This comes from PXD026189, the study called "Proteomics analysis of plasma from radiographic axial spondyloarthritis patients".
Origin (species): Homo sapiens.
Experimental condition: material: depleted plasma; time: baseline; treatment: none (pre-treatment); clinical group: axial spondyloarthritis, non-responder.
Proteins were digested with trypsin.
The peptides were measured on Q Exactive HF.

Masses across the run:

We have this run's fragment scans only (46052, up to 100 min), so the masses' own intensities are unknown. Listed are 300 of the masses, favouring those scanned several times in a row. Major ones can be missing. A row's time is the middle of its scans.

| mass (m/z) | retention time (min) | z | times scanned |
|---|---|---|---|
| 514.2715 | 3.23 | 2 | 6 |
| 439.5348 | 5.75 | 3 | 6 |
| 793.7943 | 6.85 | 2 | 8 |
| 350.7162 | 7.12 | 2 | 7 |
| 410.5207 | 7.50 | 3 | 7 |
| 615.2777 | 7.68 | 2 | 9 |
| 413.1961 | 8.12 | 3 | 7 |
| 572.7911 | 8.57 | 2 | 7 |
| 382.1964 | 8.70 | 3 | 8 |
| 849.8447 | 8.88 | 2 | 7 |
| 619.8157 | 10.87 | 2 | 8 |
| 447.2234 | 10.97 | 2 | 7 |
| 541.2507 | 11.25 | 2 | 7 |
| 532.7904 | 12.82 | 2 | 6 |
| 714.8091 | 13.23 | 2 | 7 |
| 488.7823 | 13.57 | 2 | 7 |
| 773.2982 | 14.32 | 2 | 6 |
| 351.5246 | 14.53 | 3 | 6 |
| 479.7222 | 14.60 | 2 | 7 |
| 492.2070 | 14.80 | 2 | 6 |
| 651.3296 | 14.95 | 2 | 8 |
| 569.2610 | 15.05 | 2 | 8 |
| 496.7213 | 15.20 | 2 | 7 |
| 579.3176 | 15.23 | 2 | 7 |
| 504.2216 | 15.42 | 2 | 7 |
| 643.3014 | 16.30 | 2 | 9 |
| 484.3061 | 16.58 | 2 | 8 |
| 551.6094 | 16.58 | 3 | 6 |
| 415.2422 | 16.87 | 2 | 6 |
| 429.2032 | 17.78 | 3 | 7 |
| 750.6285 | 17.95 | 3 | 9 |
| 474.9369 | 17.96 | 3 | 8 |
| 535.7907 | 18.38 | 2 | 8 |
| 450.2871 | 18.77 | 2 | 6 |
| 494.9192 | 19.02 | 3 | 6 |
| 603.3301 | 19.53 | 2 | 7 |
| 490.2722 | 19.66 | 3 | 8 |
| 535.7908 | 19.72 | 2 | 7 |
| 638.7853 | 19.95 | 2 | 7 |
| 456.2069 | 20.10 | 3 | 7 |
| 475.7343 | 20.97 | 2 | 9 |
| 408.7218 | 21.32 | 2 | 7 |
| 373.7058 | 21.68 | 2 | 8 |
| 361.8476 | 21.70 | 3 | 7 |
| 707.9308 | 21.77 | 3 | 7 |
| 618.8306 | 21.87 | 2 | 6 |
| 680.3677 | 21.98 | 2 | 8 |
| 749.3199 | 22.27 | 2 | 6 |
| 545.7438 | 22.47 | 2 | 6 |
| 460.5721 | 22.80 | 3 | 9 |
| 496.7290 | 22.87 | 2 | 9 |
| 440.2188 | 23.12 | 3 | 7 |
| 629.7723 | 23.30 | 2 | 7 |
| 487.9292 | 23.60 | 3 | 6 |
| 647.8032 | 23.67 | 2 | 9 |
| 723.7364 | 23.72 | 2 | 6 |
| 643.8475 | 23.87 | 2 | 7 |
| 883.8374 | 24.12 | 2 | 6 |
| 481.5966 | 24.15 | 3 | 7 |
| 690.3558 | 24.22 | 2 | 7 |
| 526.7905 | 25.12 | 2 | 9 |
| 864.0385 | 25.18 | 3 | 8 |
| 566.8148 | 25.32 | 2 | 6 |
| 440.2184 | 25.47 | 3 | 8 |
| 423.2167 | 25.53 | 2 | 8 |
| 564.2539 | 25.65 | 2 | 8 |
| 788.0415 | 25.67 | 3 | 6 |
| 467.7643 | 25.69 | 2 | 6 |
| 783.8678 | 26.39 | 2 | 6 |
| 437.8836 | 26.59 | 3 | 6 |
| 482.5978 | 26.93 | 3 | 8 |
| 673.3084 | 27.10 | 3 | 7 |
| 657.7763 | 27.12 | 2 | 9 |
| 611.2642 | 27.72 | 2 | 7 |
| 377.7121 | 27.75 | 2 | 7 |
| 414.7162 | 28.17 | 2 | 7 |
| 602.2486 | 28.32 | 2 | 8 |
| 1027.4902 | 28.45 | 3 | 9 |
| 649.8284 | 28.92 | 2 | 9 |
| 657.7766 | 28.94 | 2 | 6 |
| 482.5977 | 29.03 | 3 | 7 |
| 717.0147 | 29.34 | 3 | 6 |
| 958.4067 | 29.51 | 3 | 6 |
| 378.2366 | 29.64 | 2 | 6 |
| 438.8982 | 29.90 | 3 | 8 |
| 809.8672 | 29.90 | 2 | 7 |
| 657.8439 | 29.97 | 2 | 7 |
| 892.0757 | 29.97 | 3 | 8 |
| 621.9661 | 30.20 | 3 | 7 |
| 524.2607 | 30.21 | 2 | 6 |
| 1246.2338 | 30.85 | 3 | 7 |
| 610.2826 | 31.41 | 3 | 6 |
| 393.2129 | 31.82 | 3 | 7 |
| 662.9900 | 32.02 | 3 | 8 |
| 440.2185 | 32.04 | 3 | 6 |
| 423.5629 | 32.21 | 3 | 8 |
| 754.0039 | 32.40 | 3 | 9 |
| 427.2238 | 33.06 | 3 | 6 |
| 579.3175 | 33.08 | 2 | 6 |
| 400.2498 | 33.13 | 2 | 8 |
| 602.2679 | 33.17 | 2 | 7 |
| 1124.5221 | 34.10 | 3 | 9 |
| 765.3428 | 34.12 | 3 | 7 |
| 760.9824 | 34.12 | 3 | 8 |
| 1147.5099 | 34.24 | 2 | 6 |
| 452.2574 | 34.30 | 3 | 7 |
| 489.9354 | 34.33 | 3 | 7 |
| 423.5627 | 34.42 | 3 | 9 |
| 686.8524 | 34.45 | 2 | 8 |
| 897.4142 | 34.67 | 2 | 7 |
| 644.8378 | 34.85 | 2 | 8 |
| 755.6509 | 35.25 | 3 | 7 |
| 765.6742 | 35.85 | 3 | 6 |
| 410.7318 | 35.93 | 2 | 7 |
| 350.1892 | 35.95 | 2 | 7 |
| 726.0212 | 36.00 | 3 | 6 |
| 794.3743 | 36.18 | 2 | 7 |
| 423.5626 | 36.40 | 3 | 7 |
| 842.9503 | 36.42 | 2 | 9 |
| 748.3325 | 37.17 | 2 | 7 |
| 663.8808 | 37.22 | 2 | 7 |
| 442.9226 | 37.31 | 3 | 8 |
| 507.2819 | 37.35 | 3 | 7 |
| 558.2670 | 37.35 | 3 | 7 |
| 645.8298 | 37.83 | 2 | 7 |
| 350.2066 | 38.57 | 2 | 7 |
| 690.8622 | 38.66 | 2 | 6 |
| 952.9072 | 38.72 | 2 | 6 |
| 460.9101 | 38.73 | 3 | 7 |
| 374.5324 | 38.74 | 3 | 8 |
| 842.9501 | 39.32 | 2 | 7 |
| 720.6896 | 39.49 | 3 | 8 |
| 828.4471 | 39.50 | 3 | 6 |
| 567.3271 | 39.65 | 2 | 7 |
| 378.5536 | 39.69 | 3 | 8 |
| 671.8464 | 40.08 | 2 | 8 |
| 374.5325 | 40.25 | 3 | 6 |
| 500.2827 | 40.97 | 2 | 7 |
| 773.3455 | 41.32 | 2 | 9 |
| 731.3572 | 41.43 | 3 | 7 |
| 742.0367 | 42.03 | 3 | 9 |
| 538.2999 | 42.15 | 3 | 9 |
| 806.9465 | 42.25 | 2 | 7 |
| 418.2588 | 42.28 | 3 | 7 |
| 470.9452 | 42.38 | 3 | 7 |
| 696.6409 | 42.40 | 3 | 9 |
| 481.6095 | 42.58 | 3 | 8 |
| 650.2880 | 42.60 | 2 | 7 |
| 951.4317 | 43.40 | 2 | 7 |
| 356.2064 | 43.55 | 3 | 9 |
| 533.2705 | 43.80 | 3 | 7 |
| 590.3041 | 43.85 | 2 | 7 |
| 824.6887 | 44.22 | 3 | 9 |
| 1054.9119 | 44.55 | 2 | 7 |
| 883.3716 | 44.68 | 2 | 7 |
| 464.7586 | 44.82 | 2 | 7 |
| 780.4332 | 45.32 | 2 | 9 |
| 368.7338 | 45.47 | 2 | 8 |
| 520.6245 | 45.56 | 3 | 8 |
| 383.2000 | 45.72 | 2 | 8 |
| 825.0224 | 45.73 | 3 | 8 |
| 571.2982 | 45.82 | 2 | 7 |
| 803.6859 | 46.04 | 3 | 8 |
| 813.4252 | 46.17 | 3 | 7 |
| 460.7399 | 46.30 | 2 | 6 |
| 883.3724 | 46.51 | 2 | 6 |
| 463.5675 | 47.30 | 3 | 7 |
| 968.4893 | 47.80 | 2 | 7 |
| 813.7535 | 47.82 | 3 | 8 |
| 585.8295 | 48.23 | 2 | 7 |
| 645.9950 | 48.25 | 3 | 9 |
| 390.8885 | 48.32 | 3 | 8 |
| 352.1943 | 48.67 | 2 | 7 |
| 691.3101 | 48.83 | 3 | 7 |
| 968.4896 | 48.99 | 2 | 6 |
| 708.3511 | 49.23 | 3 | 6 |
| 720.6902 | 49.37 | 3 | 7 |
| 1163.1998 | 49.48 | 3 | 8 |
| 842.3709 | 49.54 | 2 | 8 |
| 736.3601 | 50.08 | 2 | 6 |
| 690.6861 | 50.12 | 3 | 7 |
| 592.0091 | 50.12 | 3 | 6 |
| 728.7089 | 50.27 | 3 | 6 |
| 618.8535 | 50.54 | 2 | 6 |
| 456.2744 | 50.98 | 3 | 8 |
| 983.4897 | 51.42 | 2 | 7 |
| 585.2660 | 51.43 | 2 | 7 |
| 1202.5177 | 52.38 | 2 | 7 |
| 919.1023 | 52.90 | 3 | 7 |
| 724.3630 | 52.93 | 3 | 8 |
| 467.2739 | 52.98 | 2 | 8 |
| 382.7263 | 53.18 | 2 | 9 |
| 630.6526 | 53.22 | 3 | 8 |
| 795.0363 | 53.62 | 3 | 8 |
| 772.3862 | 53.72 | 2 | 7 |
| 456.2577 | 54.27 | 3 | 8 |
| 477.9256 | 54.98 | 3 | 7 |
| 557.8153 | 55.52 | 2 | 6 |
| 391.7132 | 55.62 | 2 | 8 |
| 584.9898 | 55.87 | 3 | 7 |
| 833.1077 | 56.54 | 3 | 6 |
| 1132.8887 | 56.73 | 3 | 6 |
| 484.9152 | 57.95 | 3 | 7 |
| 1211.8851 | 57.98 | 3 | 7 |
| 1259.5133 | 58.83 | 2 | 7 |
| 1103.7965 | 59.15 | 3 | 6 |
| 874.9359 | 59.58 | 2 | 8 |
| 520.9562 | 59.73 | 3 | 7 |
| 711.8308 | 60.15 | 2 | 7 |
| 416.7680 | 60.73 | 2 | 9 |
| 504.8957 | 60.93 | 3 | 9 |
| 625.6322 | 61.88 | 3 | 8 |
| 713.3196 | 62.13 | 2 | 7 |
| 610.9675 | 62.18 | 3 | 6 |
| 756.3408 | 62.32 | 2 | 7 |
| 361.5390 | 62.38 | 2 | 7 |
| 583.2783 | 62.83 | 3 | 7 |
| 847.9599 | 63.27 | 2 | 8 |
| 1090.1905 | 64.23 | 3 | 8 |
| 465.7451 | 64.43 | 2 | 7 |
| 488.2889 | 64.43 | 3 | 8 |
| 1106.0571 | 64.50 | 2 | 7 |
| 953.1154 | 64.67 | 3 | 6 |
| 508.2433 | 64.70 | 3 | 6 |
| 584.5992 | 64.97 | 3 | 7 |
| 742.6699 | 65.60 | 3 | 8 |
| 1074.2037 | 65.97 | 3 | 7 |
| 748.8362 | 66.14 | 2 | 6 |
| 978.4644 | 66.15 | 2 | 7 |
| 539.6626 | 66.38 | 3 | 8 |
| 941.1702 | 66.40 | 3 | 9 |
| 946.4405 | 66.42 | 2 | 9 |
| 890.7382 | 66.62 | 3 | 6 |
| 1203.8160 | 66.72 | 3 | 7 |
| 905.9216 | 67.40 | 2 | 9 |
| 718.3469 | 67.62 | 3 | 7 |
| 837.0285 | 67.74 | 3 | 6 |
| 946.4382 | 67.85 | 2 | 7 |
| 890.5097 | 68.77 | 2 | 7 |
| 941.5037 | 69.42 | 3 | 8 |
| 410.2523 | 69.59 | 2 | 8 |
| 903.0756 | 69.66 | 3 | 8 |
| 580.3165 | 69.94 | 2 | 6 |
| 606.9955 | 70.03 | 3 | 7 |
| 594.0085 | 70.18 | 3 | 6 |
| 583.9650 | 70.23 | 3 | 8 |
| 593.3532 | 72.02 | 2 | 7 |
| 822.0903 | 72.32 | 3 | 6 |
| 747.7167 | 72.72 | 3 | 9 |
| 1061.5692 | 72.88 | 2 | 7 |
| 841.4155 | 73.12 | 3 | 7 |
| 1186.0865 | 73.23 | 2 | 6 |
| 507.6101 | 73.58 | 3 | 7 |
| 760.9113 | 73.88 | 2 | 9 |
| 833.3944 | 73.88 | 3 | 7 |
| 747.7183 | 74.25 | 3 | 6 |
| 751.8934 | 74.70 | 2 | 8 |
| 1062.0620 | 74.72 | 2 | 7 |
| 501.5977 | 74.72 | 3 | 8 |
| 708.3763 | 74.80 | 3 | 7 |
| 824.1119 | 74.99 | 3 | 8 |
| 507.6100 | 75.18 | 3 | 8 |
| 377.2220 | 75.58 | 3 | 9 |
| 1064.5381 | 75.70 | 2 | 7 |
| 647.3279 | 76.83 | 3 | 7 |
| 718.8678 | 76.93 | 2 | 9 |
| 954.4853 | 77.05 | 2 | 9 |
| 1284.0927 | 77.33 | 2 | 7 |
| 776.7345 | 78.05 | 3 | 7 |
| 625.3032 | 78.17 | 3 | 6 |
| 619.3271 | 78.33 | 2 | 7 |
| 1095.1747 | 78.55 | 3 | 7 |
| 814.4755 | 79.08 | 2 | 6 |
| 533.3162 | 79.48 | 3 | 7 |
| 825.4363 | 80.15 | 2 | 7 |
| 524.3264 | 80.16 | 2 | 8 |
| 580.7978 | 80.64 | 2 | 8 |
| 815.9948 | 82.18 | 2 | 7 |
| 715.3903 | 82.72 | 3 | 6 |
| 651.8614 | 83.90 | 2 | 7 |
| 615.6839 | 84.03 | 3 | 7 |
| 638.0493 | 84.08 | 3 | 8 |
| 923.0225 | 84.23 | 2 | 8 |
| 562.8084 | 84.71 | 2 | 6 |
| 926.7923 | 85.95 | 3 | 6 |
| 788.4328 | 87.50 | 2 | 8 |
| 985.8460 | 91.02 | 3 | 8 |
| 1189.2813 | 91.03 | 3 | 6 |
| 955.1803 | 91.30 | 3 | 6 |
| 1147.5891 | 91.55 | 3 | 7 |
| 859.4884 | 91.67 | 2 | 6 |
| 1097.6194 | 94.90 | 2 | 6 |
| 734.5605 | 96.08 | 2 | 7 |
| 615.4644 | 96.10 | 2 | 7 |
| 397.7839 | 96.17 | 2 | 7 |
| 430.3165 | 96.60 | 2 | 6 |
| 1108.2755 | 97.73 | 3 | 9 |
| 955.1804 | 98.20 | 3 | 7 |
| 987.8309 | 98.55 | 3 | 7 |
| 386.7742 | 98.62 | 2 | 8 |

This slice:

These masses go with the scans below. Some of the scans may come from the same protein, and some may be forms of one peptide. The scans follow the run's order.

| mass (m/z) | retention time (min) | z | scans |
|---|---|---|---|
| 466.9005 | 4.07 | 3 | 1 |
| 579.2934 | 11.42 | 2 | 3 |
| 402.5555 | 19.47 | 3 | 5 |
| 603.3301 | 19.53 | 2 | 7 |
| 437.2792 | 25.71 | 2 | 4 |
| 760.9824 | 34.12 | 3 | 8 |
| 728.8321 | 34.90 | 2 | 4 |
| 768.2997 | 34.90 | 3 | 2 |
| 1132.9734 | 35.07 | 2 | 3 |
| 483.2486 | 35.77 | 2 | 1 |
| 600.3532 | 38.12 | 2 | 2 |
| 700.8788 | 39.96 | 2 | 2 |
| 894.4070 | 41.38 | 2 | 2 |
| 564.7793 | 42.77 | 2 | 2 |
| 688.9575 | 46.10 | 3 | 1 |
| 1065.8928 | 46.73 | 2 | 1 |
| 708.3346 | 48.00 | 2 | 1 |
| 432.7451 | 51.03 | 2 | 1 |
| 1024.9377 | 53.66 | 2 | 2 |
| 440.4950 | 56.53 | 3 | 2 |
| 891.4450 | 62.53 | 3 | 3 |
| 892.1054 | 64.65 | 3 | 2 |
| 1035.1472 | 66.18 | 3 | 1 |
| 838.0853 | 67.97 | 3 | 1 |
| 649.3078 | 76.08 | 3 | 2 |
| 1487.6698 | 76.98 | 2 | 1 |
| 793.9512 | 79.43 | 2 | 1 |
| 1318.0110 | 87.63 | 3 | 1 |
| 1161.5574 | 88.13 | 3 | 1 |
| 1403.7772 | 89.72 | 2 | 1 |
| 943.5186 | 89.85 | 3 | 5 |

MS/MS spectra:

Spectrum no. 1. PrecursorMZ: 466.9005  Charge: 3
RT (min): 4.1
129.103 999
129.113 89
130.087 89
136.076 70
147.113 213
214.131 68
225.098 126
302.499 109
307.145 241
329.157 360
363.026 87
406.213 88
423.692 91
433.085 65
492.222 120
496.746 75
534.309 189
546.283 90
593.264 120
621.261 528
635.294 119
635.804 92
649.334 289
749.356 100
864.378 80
Sequence: KLVENGGM(ox)FVC(cam)K via the M+1 peak
Estimated probability: 55%
Other contenders: KLVEN(deam)GGM(ox)FVC(cam)K 20%
Fragment matches for the first candidate: 129.10: y1-H2O | 130.09: y1-NH3 | 147.11: y1 | 307.15: y2 | 406.21: y3 | 496.75: b9²⁺ | 546.28: b10²⁺

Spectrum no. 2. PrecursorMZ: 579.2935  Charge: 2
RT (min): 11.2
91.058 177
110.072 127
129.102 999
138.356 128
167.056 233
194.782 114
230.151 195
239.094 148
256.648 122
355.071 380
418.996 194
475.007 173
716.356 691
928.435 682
Sequence: TKESHEAVEK
Estimated probability: 60%
Fragment matches: 110.07: immonium H | 129.10: y1-H2O | 230.15: b2 | 928.44: y8

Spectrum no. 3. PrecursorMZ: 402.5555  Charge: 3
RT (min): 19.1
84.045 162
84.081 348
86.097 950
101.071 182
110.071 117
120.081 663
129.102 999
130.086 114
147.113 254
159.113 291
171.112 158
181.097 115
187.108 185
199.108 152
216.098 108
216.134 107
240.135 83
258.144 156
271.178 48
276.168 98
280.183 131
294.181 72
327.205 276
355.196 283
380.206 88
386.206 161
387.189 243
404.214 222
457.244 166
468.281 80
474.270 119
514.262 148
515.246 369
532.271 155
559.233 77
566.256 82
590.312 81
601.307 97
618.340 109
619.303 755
Sequence: FKPTLSQQQ(deam)K
Estimated probability: 75%
Other contenders: FKPTLSQQ(deam)QK 20%
Fragment matches for the first candidate: 84.05: immonium Q-NH3 | 84.08: immonium K-NH3 | 86.10: immonium L/I | 101.07: immonium Q | 120.08: immonium F | 129.10: y1-H2O | 130.09: y1-NH3 | 147.11: y1 | 171.11: int(PT-CO) | 181.10: int(PT-H2O) | 199.11: int(PT) | 216.10: int(SQ) | 258.14: y2-H2O | 276.17: b2 | 294.18: b5²⁺ | 386.21: y3-H2O | 387.19: y3-NH3 | 404.21: y3 | 457.24: b4-NH3 | 474.27: b4 | 514.26: y4-H2O | 515.25: y4-NH3 | 532.27: y4 | 619.30: y5

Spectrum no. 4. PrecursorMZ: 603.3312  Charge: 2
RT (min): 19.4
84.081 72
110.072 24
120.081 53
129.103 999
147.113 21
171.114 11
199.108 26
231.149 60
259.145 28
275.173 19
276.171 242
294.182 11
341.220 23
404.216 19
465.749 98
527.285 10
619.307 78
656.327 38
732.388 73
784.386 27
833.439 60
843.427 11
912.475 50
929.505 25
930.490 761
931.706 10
Sequence: FKPTLSQQ(deam)QK
Estimated probability: 90%
Fragment matches: 84.08: immonium K-NH3 | 120.08: immonium F | 129.10: y1-H2O | 147.11: y1 | 171.11: int(PT-CO) | 199.11: int(PT) | 259.15: b2-NH3 | 275.17: y2 | 276.17: b2 | 294.18: b5²⁺ | 404.22: y3 | 465.75: y8²⁺ | 527.29: int(PTLSQ) | 619.31: y5 | 656.33: int(PTLSQQ(deam)) | 732.39: y6 | 833.44: y7 | 912.48: y8-H2O | 930.49: y8

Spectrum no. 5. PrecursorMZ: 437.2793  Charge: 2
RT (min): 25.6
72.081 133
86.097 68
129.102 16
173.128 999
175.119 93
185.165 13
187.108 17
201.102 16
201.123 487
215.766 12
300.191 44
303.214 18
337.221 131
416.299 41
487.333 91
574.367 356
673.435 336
Sequence: SIVSALKR
Estimated probability: 99%
Fragment matches: 72.08: immonium V | 86.10: immonium L/I | 173.13: a2 | 175.12: y1 | 187.11: int(VS) | 201.12: b2 | 300.19: b3 | 303.21: y2 | 337.22: y6²⁺ | 416.30: y3 | 487.33: y4 | 574.37: y5 | 673.44: y6

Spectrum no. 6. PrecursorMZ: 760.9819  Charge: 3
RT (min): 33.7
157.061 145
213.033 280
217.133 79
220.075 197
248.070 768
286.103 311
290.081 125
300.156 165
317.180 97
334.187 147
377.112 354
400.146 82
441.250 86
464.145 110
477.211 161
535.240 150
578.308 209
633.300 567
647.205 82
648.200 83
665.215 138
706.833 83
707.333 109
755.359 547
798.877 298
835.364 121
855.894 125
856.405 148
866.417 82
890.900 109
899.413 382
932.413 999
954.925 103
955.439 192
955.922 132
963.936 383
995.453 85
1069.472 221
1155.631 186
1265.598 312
Sequence: no confident match

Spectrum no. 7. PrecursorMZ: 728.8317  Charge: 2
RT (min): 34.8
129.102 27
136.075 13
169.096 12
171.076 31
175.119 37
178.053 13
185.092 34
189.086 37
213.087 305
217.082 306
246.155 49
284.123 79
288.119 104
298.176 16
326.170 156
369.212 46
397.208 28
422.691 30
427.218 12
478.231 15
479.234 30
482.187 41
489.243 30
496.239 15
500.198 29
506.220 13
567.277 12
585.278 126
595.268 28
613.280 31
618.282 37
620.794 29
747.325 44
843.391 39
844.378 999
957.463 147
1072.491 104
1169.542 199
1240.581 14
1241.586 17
Sequence: TDAPDLPEENQ(deam)AR
Estimated probability: 65%
Other contenders: TDAPDLPEEN(deam)QAR 30%
Fragment matches for the first candidate: 169.10: int(AP) | 175.12: y1 | 185.09: int(PD-CO) | 189.09: a2 | 213.09: int(PD) | 217.08: b2 | 246.16: y2 | 284.12: int(DAP) | 288.12: b3 | 326.17: int(PDL) | 397.21: int(APDL) | 422.69: y7²⁺ | 479.23: y8²⁺ | 482.19: b5-H2O | 489.24: y4 | 500.20: b5 | 585.28: y10²⁺ | 595.27: b6-H2O | 613.28: b6 | 618.28: y5 | 620.79: y11²⁺ | 747.33: y6 | 844.38: y7 | 957.46: y8 | 1072.49: y9 | 1169.54: y10 | 1240.58: y11 | 1241.59: y11 M+1

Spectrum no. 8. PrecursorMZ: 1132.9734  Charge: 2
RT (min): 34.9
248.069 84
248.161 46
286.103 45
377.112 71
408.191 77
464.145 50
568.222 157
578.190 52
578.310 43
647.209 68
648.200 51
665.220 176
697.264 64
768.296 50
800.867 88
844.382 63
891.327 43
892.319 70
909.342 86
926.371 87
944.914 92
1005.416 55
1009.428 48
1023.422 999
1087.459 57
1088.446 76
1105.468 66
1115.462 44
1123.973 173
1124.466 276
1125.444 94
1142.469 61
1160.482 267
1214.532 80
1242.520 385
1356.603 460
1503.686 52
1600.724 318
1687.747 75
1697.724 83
Sequence: SC(cam)ESNSPFPVHPGTAEC(cam)C(cam)TK
Estimated probability: 99%
Fragment matches: 248.07: b2 | 248.16: y2 | 377.11: b3 | 408.19: y3 | 464.15: b4 | 568.22: y4 | 578.19: b5 | 578.31: int(PFPVH) | 647.21: b6-H2O | 648.20: b6-NH3 | 665.22: b6 | 697.26: y5 | 768.30: y6 | 800.87: y14²⁺ | 844.38: y15²⁺ | 891.33: b8-H2O | 892.32: b8-NH3 | 909.34: b8 | 926.37: y8 | 944.91: y17²⁺ | 1005.42: y9-H2O | 1023.42: y9 | 1087.46: b10-H2O | 1105.47: b10 | 1123.97: p-H2O²⁺ | 1124.47: p-NH3²⁺ | 1142.47: y10-H2O | 1160.48: y10 | 1214.53: a11 | 1242.52: b11 | 1356.60: y12 | 1600.72: y14 | 1687.75: y15 | 1697.72: b16

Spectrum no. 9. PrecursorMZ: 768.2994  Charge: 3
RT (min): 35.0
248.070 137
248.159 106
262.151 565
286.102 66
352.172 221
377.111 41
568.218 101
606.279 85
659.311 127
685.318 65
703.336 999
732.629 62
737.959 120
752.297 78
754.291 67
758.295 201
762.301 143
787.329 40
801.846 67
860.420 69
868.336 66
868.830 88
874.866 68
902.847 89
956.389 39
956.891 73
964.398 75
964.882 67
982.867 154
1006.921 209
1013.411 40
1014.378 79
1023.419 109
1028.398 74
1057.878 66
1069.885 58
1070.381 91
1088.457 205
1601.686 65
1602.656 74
Sequence: SC(cam)ESNSPFPVHPGTAEC(cam)C(cam)TK with a calcium ion in place of two protons (+37.947 Da) (unlocalised)
Estimated probability: 30%
Fragment matches: 248.07: b2 | 248.16: y2 | 377.11: b3 | 568.22: y4 | 762.30: p-H2O³⁺ | 868.34: b16²⁺ | 868.83: b16²⁺ M+1 | 1028.40: y18²⁺ | 1069.89: b19-H2O²⁺ | 1070.38: b19-NH3²⁺

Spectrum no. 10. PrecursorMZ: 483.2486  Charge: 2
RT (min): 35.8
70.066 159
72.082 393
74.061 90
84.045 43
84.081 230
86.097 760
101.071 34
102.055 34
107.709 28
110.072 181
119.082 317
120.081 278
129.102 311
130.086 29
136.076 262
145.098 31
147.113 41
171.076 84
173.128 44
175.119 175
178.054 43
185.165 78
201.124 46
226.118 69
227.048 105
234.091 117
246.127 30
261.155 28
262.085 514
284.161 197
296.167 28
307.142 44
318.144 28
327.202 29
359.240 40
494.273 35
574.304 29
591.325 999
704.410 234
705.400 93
Sequence: TC(cam)LPGYVR
Estimated probability: 95%
Fragment matches: 70.07: immonium P | 72.08: immonium V | 74.06: a1 | 86.10: immonium L/I | 136.08: immonium Y | 175.12: y1 | 234.09: a2 | 262.09: b2 | 296.17: y5²⁺ | 318.14: int(PGY) | 494.27: y4 | 574.30: y5-NH3 | 591.33: y5 | 704.41: y6

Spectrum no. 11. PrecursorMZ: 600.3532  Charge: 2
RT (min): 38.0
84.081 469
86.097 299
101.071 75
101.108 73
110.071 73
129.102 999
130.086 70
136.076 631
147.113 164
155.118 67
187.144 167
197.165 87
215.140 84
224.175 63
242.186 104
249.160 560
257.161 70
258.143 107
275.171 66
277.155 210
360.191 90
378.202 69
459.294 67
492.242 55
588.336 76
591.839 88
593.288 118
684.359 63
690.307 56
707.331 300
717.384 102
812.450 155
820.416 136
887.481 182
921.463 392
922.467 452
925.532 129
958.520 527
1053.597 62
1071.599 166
Sequence: KLAGLEEALQK
Estimated probability: 99%
Fragment matches: 84.08: immonium K-NH3 | 86.10: immonium L/I | 101.07: immonium Q | 101.11: a1 | 129.10: y1-H2O | 130.09: y1-NH3 | 147.11: y1 | 224.18: b2-H2O | 242.19: b2 | 257.16: y2-H2O | 258.14: y2-NH3 | 275.17: y2 | 459.29: y4 | 588.34: y5 | 591.84: p-NH3²⁺ | 717.38: y6 | 812.45: b8 | 887.48: y8 | 925.53: b9 | 958.52: y9 | 1053.60: b10 | 1071.60: y10

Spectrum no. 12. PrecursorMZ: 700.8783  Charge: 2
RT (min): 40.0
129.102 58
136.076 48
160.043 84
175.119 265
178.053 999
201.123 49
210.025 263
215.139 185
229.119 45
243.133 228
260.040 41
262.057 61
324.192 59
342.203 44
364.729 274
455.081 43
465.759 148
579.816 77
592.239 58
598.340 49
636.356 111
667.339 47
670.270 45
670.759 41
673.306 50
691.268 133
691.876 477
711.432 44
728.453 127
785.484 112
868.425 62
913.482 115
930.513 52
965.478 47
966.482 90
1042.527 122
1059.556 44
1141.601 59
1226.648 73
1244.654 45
Sequence: Q(deam)LVESDINGLRR
Estimated probability: 99%
Fragment matches: 175.12: y1 | 201.12: int(VE-CO) | 215.14: a2 | 229.12: int(VE) | 243.13: b2 | 324.19: b3-H2O | 342.20: b3 | 364.73: y6²⁺ | 465.76: y8²⁺ | 579.82: y10²⁺ | 598.34: y5-NH3 | 636.36: y11²⁺ | 673.31: b6 | 691.88: p-H2O²⁺ | 711.43: y6-NH3 | 728.45: y6 | 913.48: y8-NH3 | 930.51: y8 | 1042.53: y9-NH3 | 1059.56: y9 | 1141.60: y10-NH3 | 1226.65: b11

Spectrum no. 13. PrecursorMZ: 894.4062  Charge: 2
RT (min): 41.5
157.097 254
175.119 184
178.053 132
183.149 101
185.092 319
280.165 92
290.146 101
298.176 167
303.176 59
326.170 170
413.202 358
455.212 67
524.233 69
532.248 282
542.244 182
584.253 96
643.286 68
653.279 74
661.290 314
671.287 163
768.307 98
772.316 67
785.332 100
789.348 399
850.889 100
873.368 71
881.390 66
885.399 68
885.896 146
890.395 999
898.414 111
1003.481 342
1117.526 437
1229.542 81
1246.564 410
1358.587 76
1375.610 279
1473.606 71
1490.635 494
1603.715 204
Sequence: SPLDEENLTQENQDR
Estimated probability: 99%
Fragment matches: 157.10: a2 | 175.12: y1 | 185.09: b2 | 280.17: b3-H2O | 290.15: y2 | 298.18: b3 | 326.17: int(PLD) | 413.20: b4 | 455.21: int(PLDE) | 524.23: b5-H2O | 532.25: y4 | 542.24: b5 | 584.25: int(PLDEE) | 653.28: b6-H2O | 661.29: y5 | 671.29: b6 | 768.31: b7-NH3 | 772.32: y6-NH3 | 785.33: b7 | 789.35: y6 | 850.89: y14²⁺ | 873.37: y7-NH3 | 881.39: b8-NH3 | 885.40: p-H2O²⁺ | 885.90: p-NH3²⁺ | 890.40: y7 | 898.41: b8 | 1003.48: y8 | 1117.53: y9 | 1229.54: y10-NH3 | 1246.56: y10 | 1358.59: y11-NH3 | 1375.61: y11 | 1473.61: y12-NH3 | 1490.64: y12 | 1603.72: y13

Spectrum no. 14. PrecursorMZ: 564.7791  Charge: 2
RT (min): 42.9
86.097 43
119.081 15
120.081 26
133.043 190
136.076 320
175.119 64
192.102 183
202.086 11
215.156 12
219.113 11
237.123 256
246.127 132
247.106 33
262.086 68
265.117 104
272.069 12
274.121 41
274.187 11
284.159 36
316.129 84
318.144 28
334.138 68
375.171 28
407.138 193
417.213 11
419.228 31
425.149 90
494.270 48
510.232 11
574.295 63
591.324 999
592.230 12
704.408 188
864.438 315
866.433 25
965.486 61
Relative to scan 10, the neutral mass is about 163.06 Da heavier. Recurring here: that scan's y1, y4, y5 and y6. Moved by the same mass: scan 10's b2 to 425.15 (b3 here).
Sequence: YTC(cam)LPGYVR
Estimated probability: 99%
Fragment matches: 86.10: immonium L/I | 133.04: immonium C(cam) | 136.08: immonium Y | 175.12: y1 | 237.12: a2 | 246.13: int(C(cam)L-CO) | 247.11: b2-H2O | 262.09: int(TC(cam)) | 265.12: b2 | 274.12: int(C(cam)L) | 274.19: y2 | 318.14: int(PGY) | 375.17: int(TC(cam)L) | 407.14: b3-H2O | 417.21: int(PGYV) | 425.15: b3 | 494.27: y4 | 574.30: y5-NH3 | 591.32: y5 | 704.41: y6 | 864.44: y7 | 965.49: y8

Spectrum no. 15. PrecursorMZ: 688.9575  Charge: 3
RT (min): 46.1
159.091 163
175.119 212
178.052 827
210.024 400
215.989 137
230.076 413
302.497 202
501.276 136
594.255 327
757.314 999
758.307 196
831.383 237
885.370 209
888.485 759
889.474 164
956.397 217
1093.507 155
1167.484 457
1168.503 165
Sequence: GGDVASM(ox)YTPNAQYC(cam)QMR
Estimated probability: 90%
Fragment matches: 175.12: y1 | 230.08: b3 | 594.26: y4 | 757.31: y5 | 885.37: y6 | 956.40: y7 | 1167.48: y9

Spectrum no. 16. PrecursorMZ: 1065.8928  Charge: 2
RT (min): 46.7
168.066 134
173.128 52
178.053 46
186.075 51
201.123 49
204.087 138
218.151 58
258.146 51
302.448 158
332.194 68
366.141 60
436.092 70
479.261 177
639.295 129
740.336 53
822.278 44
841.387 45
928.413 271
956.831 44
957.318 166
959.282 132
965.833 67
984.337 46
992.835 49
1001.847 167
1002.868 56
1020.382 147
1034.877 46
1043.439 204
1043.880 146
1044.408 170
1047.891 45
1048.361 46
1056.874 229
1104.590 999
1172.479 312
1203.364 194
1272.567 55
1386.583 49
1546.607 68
Sequence: SLGEC(cam)C(cam)DVEDSTTC(cam)FNAK with a potassium ion in place of a proton (+37.956 Da); the site is not settled
Estimated probability: 90%
Fragment matches: 173.13: a2 | 201.12: b2 | 218.15: y2 | 258.15: b3 | 332.19: y3 | 436.09: int(C(cam)C(cam)D) | 479.26: y4 | 639.30: y5 | 740.34: y6 | 841.39: y7 | 928.41: y8 | 956.83: y16-H2O²⁺ | 957.32: y16-NH3²⁺ | 959.28: b8 | 965.83: y16²⁺ | 1043.44: y9 | 1056.87: p-H2O²⁺ | 1172.48: y10 | 1203.36: b10 | 1386.58: y12 | 1546.61: y13

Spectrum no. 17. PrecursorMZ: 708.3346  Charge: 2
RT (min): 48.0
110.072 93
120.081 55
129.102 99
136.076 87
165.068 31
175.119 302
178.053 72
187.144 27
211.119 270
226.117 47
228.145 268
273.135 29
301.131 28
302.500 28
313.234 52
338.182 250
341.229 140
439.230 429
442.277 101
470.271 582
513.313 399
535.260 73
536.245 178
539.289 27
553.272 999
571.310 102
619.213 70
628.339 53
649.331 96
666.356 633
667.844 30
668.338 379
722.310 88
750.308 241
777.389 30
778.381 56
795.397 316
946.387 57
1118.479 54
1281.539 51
Sequence: ARLEC(triox)EINTYR
Estimated probability: 90%
Fragment matches: 136.08: immonium Y | 175.12: y1 | 211.12: b2-NH3 | 228.15: b2 | 313.23: a3 | 338.18: y2 | 341.23: b3 | 439.23: y3 | 442.28: a4 | 470.27: b4 | 535.26: y4-H2O | 536.25: y4-NH3 | 553.27: y4 | 649.33: y5-NH3 | 666.36: y5 | 722.31: a6 | 750.31: b6 | 777.39: y6-H2O | 795.40: y6 | 946.39: y7

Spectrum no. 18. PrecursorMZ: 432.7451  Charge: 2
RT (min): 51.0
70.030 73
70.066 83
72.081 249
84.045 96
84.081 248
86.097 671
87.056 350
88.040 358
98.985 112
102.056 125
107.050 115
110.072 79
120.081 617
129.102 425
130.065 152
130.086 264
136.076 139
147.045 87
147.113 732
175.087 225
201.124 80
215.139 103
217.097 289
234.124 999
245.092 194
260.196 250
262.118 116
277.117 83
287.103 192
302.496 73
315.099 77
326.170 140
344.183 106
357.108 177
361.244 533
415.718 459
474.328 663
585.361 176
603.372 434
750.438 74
Sequence: NFEITIK
Estimated probability: 98%
Fragment matches: 84.05: immonium E-H2O | 84.08: immonium K-NH3 | 86.10: immonium L/I | 87.06: a1 | 102.06: immonium E | 120.08: immonium F | 129.10: y1-H2O | 130.09: y1-NH3 | 147.11: y1 | 215.14: int(IT) | 234.12: a2 | 245.09: b2-NH3 | 260.20: y2 | 262.12: b2 | 277.12: int(FE) | 326.17: int(EIT-H2O) | 344.18: int(EIT) | 361.24: y3 | 474.33: y4 | 585.36: y5-H2O | 603.37: y5 | 750.44: y6

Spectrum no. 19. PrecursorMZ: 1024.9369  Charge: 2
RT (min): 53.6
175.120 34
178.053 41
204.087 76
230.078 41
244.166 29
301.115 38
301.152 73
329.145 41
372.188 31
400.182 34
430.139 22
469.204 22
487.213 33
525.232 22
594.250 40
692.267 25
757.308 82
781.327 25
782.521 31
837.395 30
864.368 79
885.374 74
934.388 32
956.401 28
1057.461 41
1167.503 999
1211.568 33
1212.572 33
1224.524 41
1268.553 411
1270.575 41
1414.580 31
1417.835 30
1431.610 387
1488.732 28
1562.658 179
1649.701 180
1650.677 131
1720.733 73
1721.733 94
Against scan 15, the neutral mass is about 15.99 Da lighter. Shared peaks include scan 15's b3, y1, y4, y5, y6, y7 and y9.
Sequence: GGDVASMYTPNAQYC(cam)QMR
Estimated probability: 99%
Fragment matches: 175.12: y1 | 230.08: b3 | 301.15: a4 | 329.15: b4 | 372.19: a5 | 400.18: b5 | 469.20: b6-H2O | 487.21: b6 | 594.25: y4 | 757.31: y5 | 781.33: b8 | 864.37: b9-H2O | 885.37: y6 | 956.40: y7 | 1167.50: y9 | 1268.55: y10 | 1414.58: y11-NH3 | 1431.61: y11 | 1562.66: y12 | 1649.70: y13 | 1720.73: y14 | 1721.73: y14 M+1

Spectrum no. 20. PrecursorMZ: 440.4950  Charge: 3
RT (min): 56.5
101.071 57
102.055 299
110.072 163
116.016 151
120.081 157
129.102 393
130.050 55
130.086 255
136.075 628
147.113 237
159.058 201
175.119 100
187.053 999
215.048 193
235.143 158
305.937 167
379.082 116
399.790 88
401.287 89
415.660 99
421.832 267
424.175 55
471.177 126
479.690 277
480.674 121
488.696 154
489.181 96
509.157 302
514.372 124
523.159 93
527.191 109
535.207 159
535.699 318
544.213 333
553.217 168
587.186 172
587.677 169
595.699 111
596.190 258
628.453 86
Sequence: KSSWTEEEDR, carrying an iron(III) ion in place of three protons (+52.911 Da) at an undetermined site
Estimated probability: 30%
Fragment matches: 102.06: immonium E | 175.12: y1 | 509.16: y7²⁺ | 587.19: y9-H2O²⁺ | 587.68: y9-NH3²⁺ | 596.19: y9²⁺

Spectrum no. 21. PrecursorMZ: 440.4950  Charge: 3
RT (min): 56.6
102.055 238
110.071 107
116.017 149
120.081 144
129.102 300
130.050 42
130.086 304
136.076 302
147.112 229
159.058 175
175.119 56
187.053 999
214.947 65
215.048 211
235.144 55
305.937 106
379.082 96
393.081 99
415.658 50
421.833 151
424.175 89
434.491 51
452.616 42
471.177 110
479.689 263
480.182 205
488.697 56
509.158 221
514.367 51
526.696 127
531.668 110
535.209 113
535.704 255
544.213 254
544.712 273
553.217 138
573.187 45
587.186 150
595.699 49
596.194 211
Sequence: no confident match

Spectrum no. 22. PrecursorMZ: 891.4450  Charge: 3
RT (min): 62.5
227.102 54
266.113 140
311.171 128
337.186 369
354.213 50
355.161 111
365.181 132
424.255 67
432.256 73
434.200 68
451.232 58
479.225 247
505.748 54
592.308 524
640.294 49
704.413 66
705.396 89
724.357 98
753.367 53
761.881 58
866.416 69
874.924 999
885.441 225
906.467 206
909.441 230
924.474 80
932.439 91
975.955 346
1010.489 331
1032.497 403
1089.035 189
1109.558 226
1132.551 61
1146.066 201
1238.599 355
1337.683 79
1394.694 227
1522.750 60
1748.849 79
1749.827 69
Sequence: QGPVNLLSDPEQGVEVTGQYEREK
Estimated probability: 99%
Fragment matches: 227.10: int(PE) | 266.11: b3-NH3 | 311.17: int(PVN) | 355.16: int(PEQ) | 365.18: b4-NH3 | 424.26: int(PVNL) | 432.26: y3 | 479.23: b5-NH3 | 505.75: y8²⁺ | 592.31: b6-NH3 | 640.29: int(PEQGVE) | 704.41: b7-H2O | 705.40: b7-NH3 | 724.36: y5 | 753.37: y13-NH3²⁺ | 761.88: y13²⁺ | 866.42: y15-NH3²⁺ | 874.92: y15²⁺ | 885.44: p-H2O³⁺ | 906.47: b9-H2O | 909.44: y7 | 924.47: b9 | 932.44: y16²⁺ | 975.96: y17²⁺ | 1010.49: y8 | 1032.50: y18²⁺ | 1089.04: y19²⁺ | 1109.56: y9 | 1146.07: y20²⁺ | 1238.60: y10 | 1394.69: y12 | 1522.75: y13 | 1748.85: y15

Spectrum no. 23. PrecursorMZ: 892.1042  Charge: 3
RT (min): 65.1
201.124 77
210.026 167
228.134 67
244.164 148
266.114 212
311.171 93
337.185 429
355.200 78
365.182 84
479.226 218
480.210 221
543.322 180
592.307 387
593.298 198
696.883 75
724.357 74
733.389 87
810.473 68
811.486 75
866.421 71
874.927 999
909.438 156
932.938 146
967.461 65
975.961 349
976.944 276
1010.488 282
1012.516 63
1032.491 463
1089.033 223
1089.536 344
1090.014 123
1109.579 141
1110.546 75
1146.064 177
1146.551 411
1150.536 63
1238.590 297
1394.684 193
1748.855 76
Sequence: QGPVN(deam)LLSDPEQGVEVTGQYEREK via the M+1 peak
Estimated probability: 70%
Other contenders: Q(deam)GPVNLLSDPEQGVEVTGQYEREK via the M+1 peak 20%
Fragment matches for the first candidate: 201.12: int(LS) | 266.11: b3-NH3 | 365.18: b4-NH3 | 479.23: b5-H2O | 480.21: b5-NH3 | 592.31: b6-H2O | 593.30: b6-NH3 | 724.36: y5 | 866.42: y15-NH3²⁺ | 874.93: y15²⁺ | 909.44: y7 | 967.46: y17-NH3²⁺ | 975.96: y17²⁺ | 1010.49: y8 | 1032.49: y18²⁺ | 1089.03: y19²⁺ | 1089.54: y19²⁺ M+1 | 1109.58: y9 | 1146.55: y20²⁺ | 1238.59: y10 | 1394.68: y12 | 1748.86: y15

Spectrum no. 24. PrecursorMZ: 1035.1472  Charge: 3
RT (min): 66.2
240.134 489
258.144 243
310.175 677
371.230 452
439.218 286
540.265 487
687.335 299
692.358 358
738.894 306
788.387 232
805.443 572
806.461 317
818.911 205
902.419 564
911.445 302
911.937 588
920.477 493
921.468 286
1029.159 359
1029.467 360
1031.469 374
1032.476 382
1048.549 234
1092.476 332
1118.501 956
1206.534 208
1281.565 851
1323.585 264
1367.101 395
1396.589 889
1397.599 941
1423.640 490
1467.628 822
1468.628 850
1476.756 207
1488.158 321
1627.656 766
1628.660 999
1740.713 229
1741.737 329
Sequence: KELSSFIDKGQ(deam)ELC(cam)ADYSENTFTEYK
Estimated probability: 90%
Fragment matches: 240.13: b2-H2O | 258.14: b2 | 310.18: y2 | 371.23: b3 | 439.22: y3 | 540.27: y4 | 687.34: y5 | 692.36: b6 | 738.89: b13²⁺ | 788.39: y6 | 805.44: b7 | 818.91: b14²⁺ | 902.42: y7 | 911.94: b16²⁺ | 920.48: b8 | 1029.47: p-NH3³⁺ | 1031.47: y8 | 1032.48: y8 M+1 | 1048.55: b9 | 1092.48: y18²⁺ | 1118.50: y9 | 1206.53: y20²⁺ | 1281.57: y10 | 1323.59: y22²⁺ | 1367.10: y23²⁺ | 1396.59: y11 | 1397.60: b24²⁺ | 1423.64: y24²⁺ | 1467.63: y12 | 1468.63: y12 M+1 | 1476.76: b13 | 1488.16: y25²⁺ | 1627.66: y13 | 1628.66: y13 M+1 | 1740.71: y14

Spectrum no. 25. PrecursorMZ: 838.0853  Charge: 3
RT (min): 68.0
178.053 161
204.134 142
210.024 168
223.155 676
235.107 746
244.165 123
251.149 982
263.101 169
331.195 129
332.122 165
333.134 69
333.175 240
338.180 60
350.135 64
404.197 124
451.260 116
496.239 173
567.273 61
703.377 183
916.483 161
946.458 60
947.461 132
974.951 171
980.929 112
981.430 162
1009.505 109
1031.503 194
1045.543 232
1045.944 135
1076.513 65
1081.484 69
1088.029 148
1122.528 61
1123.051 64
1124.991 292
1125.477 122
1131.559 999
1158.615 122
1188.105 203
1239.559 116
Sequence: HLSLLTTLSNRVC(cam)SQ(deam)YAAYGEK
Estimated probability: 50%
Other contenders: HLSLLTTLSN(deam)RVC(cam)SQYAAYGEK 30%
Fragment matches for the first candidate: 223.16: a2 | 235.11: int(YA) | 251.15: b2 | 332.12: int(YGE-H2O) | 333.18: y3 | 338.18: b3 | 350.14: int(YGE) | 451.26: b4 | 496.24: y4 | 567.27: y5 | 974.95: y17²⁺ | 1031.50: y18²⁺ | 1088.03: y19²⁺ | 1122.53: y20-H2O²⁺ | 1123.05: y20-NH3²⁺ | 1131.56: y20²⁺ | 1188.11: y21²⁺

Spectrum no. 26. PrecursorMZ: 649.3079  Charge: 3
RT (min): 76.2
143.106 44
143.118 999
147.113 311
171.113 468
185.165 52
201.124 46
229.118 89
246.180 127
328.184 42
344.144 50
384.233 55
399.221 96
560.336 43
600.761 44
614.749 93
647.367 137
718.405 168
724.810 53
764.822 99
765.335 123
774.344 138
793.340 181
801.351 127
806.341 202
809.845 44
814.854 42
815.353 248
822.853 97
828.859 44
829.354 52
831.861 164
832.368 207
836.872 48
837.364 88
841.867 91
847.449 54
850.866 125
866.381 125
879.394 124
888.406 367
Sequence: AVLDVFEEGTEASAATAVK plus a calcium ion in place of two protons (+37.947 Da), site not determined
Estimated probability: 90%
Fragment matches: 143.12: a2 | 147.11: y1 | 171.11: b2 | 201.12: y4-NH3²⁺ | 229.12: int(LD) | 246.18: y2 | 328.18: int(VLD) | 399.22: b4 | 560.34: y6 | 647.37: y7 | 718.41: y8 | 724.81: y14²⁺ | 765.34: y15-H2O²⁺ | 774.34: y15²⁺ | 822.85: y16-H2O²⁺ | 831.86: y16²⁺ | 832.37: y16²⁺ M+1 | 847.45: y9 | 879.39: y17-H2O²⁺ | 888.41: y17²⁺

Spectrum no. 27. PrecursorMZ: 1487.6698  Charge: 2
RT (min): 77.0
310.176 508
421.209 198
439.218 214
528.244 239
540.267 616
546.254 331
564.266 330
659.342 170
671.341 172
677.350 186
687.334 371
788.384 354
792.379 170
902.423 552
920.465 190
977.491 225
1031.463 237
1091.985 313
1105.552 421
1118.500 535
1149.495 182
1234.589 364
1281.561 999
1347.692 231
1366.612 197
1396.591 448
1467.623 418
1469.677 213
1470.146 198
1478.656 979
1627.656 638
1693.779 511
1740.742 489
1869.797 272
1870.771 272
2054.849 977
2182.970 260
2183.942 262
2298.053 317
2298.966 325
Against scan 24, this peptide measures about 129.09 Da lighter. Recurring here: that scan's y7, y8, y9, y10, y11, y12, y13 and y14.
Sequence: ELSSFIDKGQELC(cam)ADYSENTFTEYK
Estimated probability: 99%
Fragment matches: 310.18: y2 | 421.21: y3-H2O | 439.22: y3 | 540.27: y4 | 546.25: b5-H2O | 564.27: b5 | 659.34: b6-H2O | 677.35: b6 | 687.33: y5 | 788.38: y6 | 792.38: b7 | 902.42: y7 | 920.47: b8 | 977.49: b9 | 1031.46: y8 | 1091.99: y18²⁺ | 1105.55: b10 | 1118.50: y9 | 1149.50: y19²⁺ | 1234.59: b11 | 1281.56: y10 | 1347.69: b12 | 1366.61: y23²⁺ | 1396.59: y11 | 1467.62: y12 | 1478.66: p-H2O²⁺ | 1627.66: y13 | 1693.78: b15 | 1740.74: y14 | 1869.80: y15 | 2054.85: y17 | 2182.97: y18

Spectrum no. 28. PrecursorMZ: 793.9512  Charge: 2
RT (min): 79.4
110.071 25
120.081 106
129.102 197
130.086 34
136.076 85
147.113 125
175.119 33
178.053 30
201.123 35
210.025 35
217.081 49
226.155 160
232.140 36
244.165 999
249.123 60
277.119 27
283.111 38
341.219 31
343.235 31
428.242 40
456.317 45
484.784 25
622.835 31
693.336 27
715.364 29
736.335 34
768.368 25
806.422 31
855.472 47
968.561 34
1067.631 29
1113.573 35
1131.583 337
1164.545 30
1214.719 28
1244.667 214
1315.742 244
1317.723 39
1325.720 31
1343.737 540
Sequence: EFPYRIPLDLVPK
Estimated probability: 99%
Fragment matches: 120.08: immonium F | 129.10: y1-H2O | 130.09: y1-NH3 | 136.08: immonium Y | 147.11: y1 | 226.16: y2-H2O | 244.17: y2 | 249.12: a2 | 277.12: b2 | 343.24: y3 | 456.32: y4 | 622.84: b10²⁺ | 693.34: b5 | 806.42: b6 | 1113.57: b9-H2O | 1131.58: b9 | 1244.67: b10 | 1315.74: a11 | 1325.72: b11-H2O | 1343.74: b11

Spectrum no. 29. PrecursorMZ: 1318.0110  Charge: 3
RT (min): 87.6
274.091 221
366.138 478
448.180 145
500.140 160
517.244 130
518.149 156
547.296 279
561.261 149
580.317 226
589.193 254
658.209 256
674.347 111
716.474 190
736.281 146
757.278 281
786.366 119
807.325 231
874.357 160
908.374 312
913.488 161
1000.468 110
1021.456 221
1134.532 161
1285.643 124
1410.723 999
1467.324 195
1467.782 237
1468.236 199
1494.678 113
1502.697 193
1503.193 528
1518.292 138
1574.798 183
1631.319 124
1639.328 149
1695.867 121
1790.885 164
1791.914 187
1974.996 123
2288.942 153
Sequence: ADNFLLENTLPAQSTFTLAISAYALSLGDKTHPQFR via the M+1 peak
Estimated probability: 90%
Fragment matches: 448.18: b4 | 547.30: y4 | 561.26: b5 | 674.35: b6 | 786.37: b7-NH3 | 913.49: y7 | 1000.47: b9-H2O | 1285.64: y11 | 1410.72: y26²⁺ | 1574.80: y29²⁺ | 1639.33: y30²⁺ | 1695.87: y31²⁺ | 1790.89: y16 | 1975.00: y18

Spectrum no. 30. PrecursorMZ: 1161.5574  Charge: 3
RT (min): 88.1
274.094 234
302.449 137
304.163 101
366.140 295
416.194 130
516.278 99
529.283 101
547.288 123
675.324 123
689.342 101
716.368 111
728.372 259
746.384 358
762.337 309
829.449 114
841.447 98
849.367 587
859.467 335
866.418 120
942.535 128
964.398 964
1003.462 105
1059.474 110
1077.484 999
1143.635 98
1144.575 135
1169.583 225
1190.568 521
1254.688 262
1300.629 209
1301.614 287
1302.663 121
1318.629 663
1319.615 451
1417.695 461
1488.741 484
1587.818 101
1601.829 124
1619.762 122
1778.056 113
Sequence: SFAAGIQALGGTN(deam)INDAM(ox)LMAVQLLDSSNQEER via the M+1 peak
Estimated probability: 65%
Other contenders: SFAAGIQALGGTNIN(deam)DAM(ox)LMAVQLLDSSNQEER via the M+1 peak 15%
Fragment matches for the first candidate: 304.16: y2 | 416.19: b5-H2O | 529.28: b6-H2O | 547.29: b6 | 728.37: b8-H2O | 746.38: b8 | 762.34: y6 | 849.37: y7 | 859.47: b9 | 964.40: y8 | 1059.47: y9-H2O | 1077.48: y9 | 1190.57: y10 | 1300.63: y11-H2O | 1301.61: y11-NH3 | 1302.66: b14 | 1318.63: y11 | 1417.70: y12 | 1488.74: y13 | 1619.76: y14

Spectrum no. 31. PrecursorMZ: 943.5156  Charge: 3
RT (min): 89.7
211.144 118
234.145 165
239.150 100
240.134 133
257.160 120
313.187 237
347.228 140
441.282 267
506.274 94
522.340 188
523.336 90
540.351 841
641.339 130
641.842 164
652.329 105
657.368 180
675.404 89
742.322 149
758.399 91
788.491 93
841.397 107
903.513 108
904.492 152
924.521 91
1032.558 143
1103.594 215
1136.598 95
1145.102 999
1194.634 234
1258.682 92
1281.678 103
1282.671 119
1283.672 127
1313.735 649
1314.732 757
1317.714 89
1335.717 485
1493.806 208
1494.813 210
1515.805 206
Sequence: LAQKVPTADLEDVLPLAEDITNILSK with a sodium ion in place of a proton (+21.982 Da) (unlocalised)
Estimated probability: 90%
Fragment matches: 211.14: int(LP) | 234.15: y2 | 257.16: int(QK) | 313.19: b3 | 347.23: y3 | 441.28: b4 | 522.34: b5-H2O | 540.35: b5 | 652.33: b12²⁺ | 657.37: y12²⁺ | 675.40: y6 | 758.40: b14²⁺ | 788.49: y7 | 903.51: y8 | 924.52: b9 | 1032.56: y9 | 1103.59: y10 | 1145.10: y21²⁺ | 1194.63: y22²⁺ | 1258.68: y23²⁺ | 1313.74: y12 | 1314.73: y12 M+1 | 1515.81: b14

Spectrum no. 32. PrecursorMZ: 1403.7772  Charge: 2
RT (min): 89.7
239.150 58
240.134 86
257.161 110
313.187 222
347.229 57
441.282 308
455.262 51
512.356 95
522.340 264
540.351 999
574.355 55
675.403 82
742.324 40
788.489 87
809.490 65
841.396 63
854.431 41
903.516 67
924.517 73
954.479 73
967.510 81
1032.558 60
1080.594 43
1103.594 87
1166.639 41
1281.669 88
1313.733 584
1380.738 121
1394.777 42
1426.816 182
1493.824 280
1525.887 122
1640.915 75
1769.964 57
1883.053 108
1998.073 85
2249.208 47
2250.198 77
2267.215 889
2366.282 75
Against scan 31, the neutral mass is about 21.99 Da lighter. The peaks in common include that scan's b9, y3, y6, y7, y8, y9, y10 and y12. Shifted by that mass: scan 31's b14 to 1493.82.
Sequence: LAQKVPTADLEDVLPLAEDITNILSK
Estimated probability: 99%
Fragment matches: 257.16: int(QK) | 313.19: b3 | 347.23: y3 | 441.28: b4 | 512.36: a5 | 522.34: b5-H2O | 540.35: b5 | 574.36: y5 | 675.40: y6 | 788.49: y7 | 809.49: b8 | 903.52: y8 | 924.52: b9 | 1032.56: y9 | 1103.59: y10 | 1166.64: b11 | 1281.67: b12 | 1313.73: y12 | 1380.74: b13 | 1394.78: p-H2O²⁺ | 1426.82: y13 | 1493.82: b14 | 1525.89: y14 | 1640.92: y15 | 1769.96: y16 | 1883.05: y17 | 1998.07: y18 | 2249.21: y21-H2O | 2250.20: y21-H2O M+1 | 2267.22: y21 | 2366.28: y22

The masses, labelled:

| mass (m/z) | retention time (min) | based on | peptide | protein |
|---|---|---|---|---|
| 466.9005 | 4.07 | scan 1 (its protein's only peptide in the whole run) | KLVENGGM(ox)FVC(cam)K via the M+1 peak (uncertain) | SUPT5H, if the peptide is right (rests on one peptide) |
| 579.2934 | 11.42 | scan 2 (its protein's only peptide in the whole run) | TKESHEAVEK (uncertain) | HSP90B2P, if the peptide is right (rests on one peptide) |
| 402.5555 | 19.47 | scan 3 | FKPTLSQQQ(deam)K (site uncertain) | ITIH4 |
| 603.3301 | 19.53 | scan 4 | FKPTLSQQ(deam)QK | ITIH4 |
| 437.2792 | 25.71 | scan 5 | SIVSALKR | C5 |
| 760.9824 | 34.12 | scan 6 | not assigned | - |
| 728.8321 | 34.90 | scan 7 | TDAPDLPEENQ(deam)AR (site uncertain) | C5 |
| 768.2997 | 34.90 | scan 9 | SC(cam)ESNSPFPVHPGTAEC(cam)C(cam)TK + a calcium ion in place of two protons (+37.947 Da) (site open) (only a guess) | GC, if the peptide is right |
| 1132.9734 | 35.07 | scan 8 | SC(cam)ESNSPFPVHPGTAEC(cam)C(cam)TK | GC |
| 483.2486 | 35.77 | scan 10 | TC(cam)LPGYVR | C4BPA |
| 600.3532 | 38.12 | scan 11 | KLAGLEEALQK | - |
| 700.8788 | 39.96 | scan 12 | Q(deam)LVESDINGLRR | - |
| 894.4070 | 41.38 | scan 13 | SPLDEENLTQENQDR | SERPINA3 |
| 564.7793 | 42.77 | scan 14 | YTC(cam)LPGYVR | C4BPA |
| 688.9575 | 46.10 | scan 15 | GGDVASM(ox)YTPNAQYC(cam)QMR | KLKB1 |
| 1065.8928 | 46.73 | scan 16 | SLGEC(cam)C(cam)DVEDSTTC(cam)FNAK with a potassium ion in place of a proton (+37.956 Da); the site is not settled | GC |
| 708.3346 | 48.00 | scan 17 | ARLEC(triox)EINTYR | - |
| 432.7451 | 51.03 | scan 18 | NFEITIK | C5 |
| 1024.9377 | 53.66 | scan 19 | GGDVASMYTPNAQYC(cam)QMR | KLKB1 |
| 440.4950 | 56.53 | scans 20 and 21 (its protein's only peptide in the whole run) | KSSWTEEEDR with an iron(III) ion in place of three protons (+52.911 Da); the site is not settled (only a guess) | MYBL1, if the peptide is right (rests on one peptide) |
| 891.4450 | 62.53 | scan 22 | QGPVNLLSDPEQGVEVTGQYEREK | ITIH4 |
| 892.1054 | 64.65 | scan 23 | QGPVN(deam)LLSDPEQGVEVTGQYEREK via the M+1 peak (uncertain) | ITIH4 |
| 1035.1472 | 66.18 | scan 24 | KELSSFIDKGQ(deam)ELC(cam)ADYSENTFTEYK | GC |
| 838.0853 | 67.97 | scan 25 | HLSLLTTLSNRVC(cam)SQ(deam)YAAYGEK (site uncertain) | GC |
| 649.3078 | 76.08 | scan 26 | AVLDVFEEGTEASAATAVK, carrying a calcium ion in place of two protons (+37.947 Da) at an undetermined site | SERPINA3 |
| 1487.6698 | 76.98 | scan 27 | ELSSFIDKGQELC(cam)ADYSENTFTEYK | GC |
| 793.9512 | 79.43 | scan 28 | EFPYRIPLDLVPK | C5 |
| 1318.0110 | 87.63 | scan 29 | ADNFLLENTLPAQSTFTLAISAYALSLGDKTHPQFR via the M+1 peak | C5 |
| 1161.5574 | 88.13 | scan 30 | SFAAGIQALGGTN(deam)INDAM(ox)LMAVQLLDSSNQEER via the M+1 peak (uncertain) | ITIH4 |
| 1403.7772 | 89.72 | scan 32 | LAQKVPTADLEDVLPLAEDITNILSK | GC |
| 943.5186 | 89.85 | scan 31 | LAQKVPTADLEDVLPLAEDITNILSK and a sodium ion in place of a proton (+21.982 Da), position not fixed by the fragments | GC |

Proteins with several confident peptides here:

- Scans 3, 4, 22, 23 and 30: 3 peptides of Inter-alpha-trypsin inhibitor heavy chain H4 (ITIH4, Q14624). These scans cover residues 215-224, 339-371 and 754-777 of its 930 residues.
- Scans 5, 7, 18, 28 and 29: 5 peptides of Complement C5 (C5, P01031). These scans cover residues 245-251, 437-449, 958-970 and 1171-1214 of its 1676 residues.
- Scans 8, 16, 24, 25, 27, 31 and 32: 6 peptides of Vitamin D-binding protein (GC, P02774). These scans cover residues 95-114, 208-229, 239-264, 371-388 and 394-419 of its 474 residues. Scan 9 may belong here too.
- Scans 10 and 14: 2 peptides of C4b-binding protein alpha chain (C4BPA, P04003). These scans cover residues 79-87 of its 597 residues.
- Scans 13 and 26: 2 peptides of Alpha-1-antichymotrypsin (SERPINA3, P01011). These scans cover residues 27-41 and 361-379 of its 423 residues.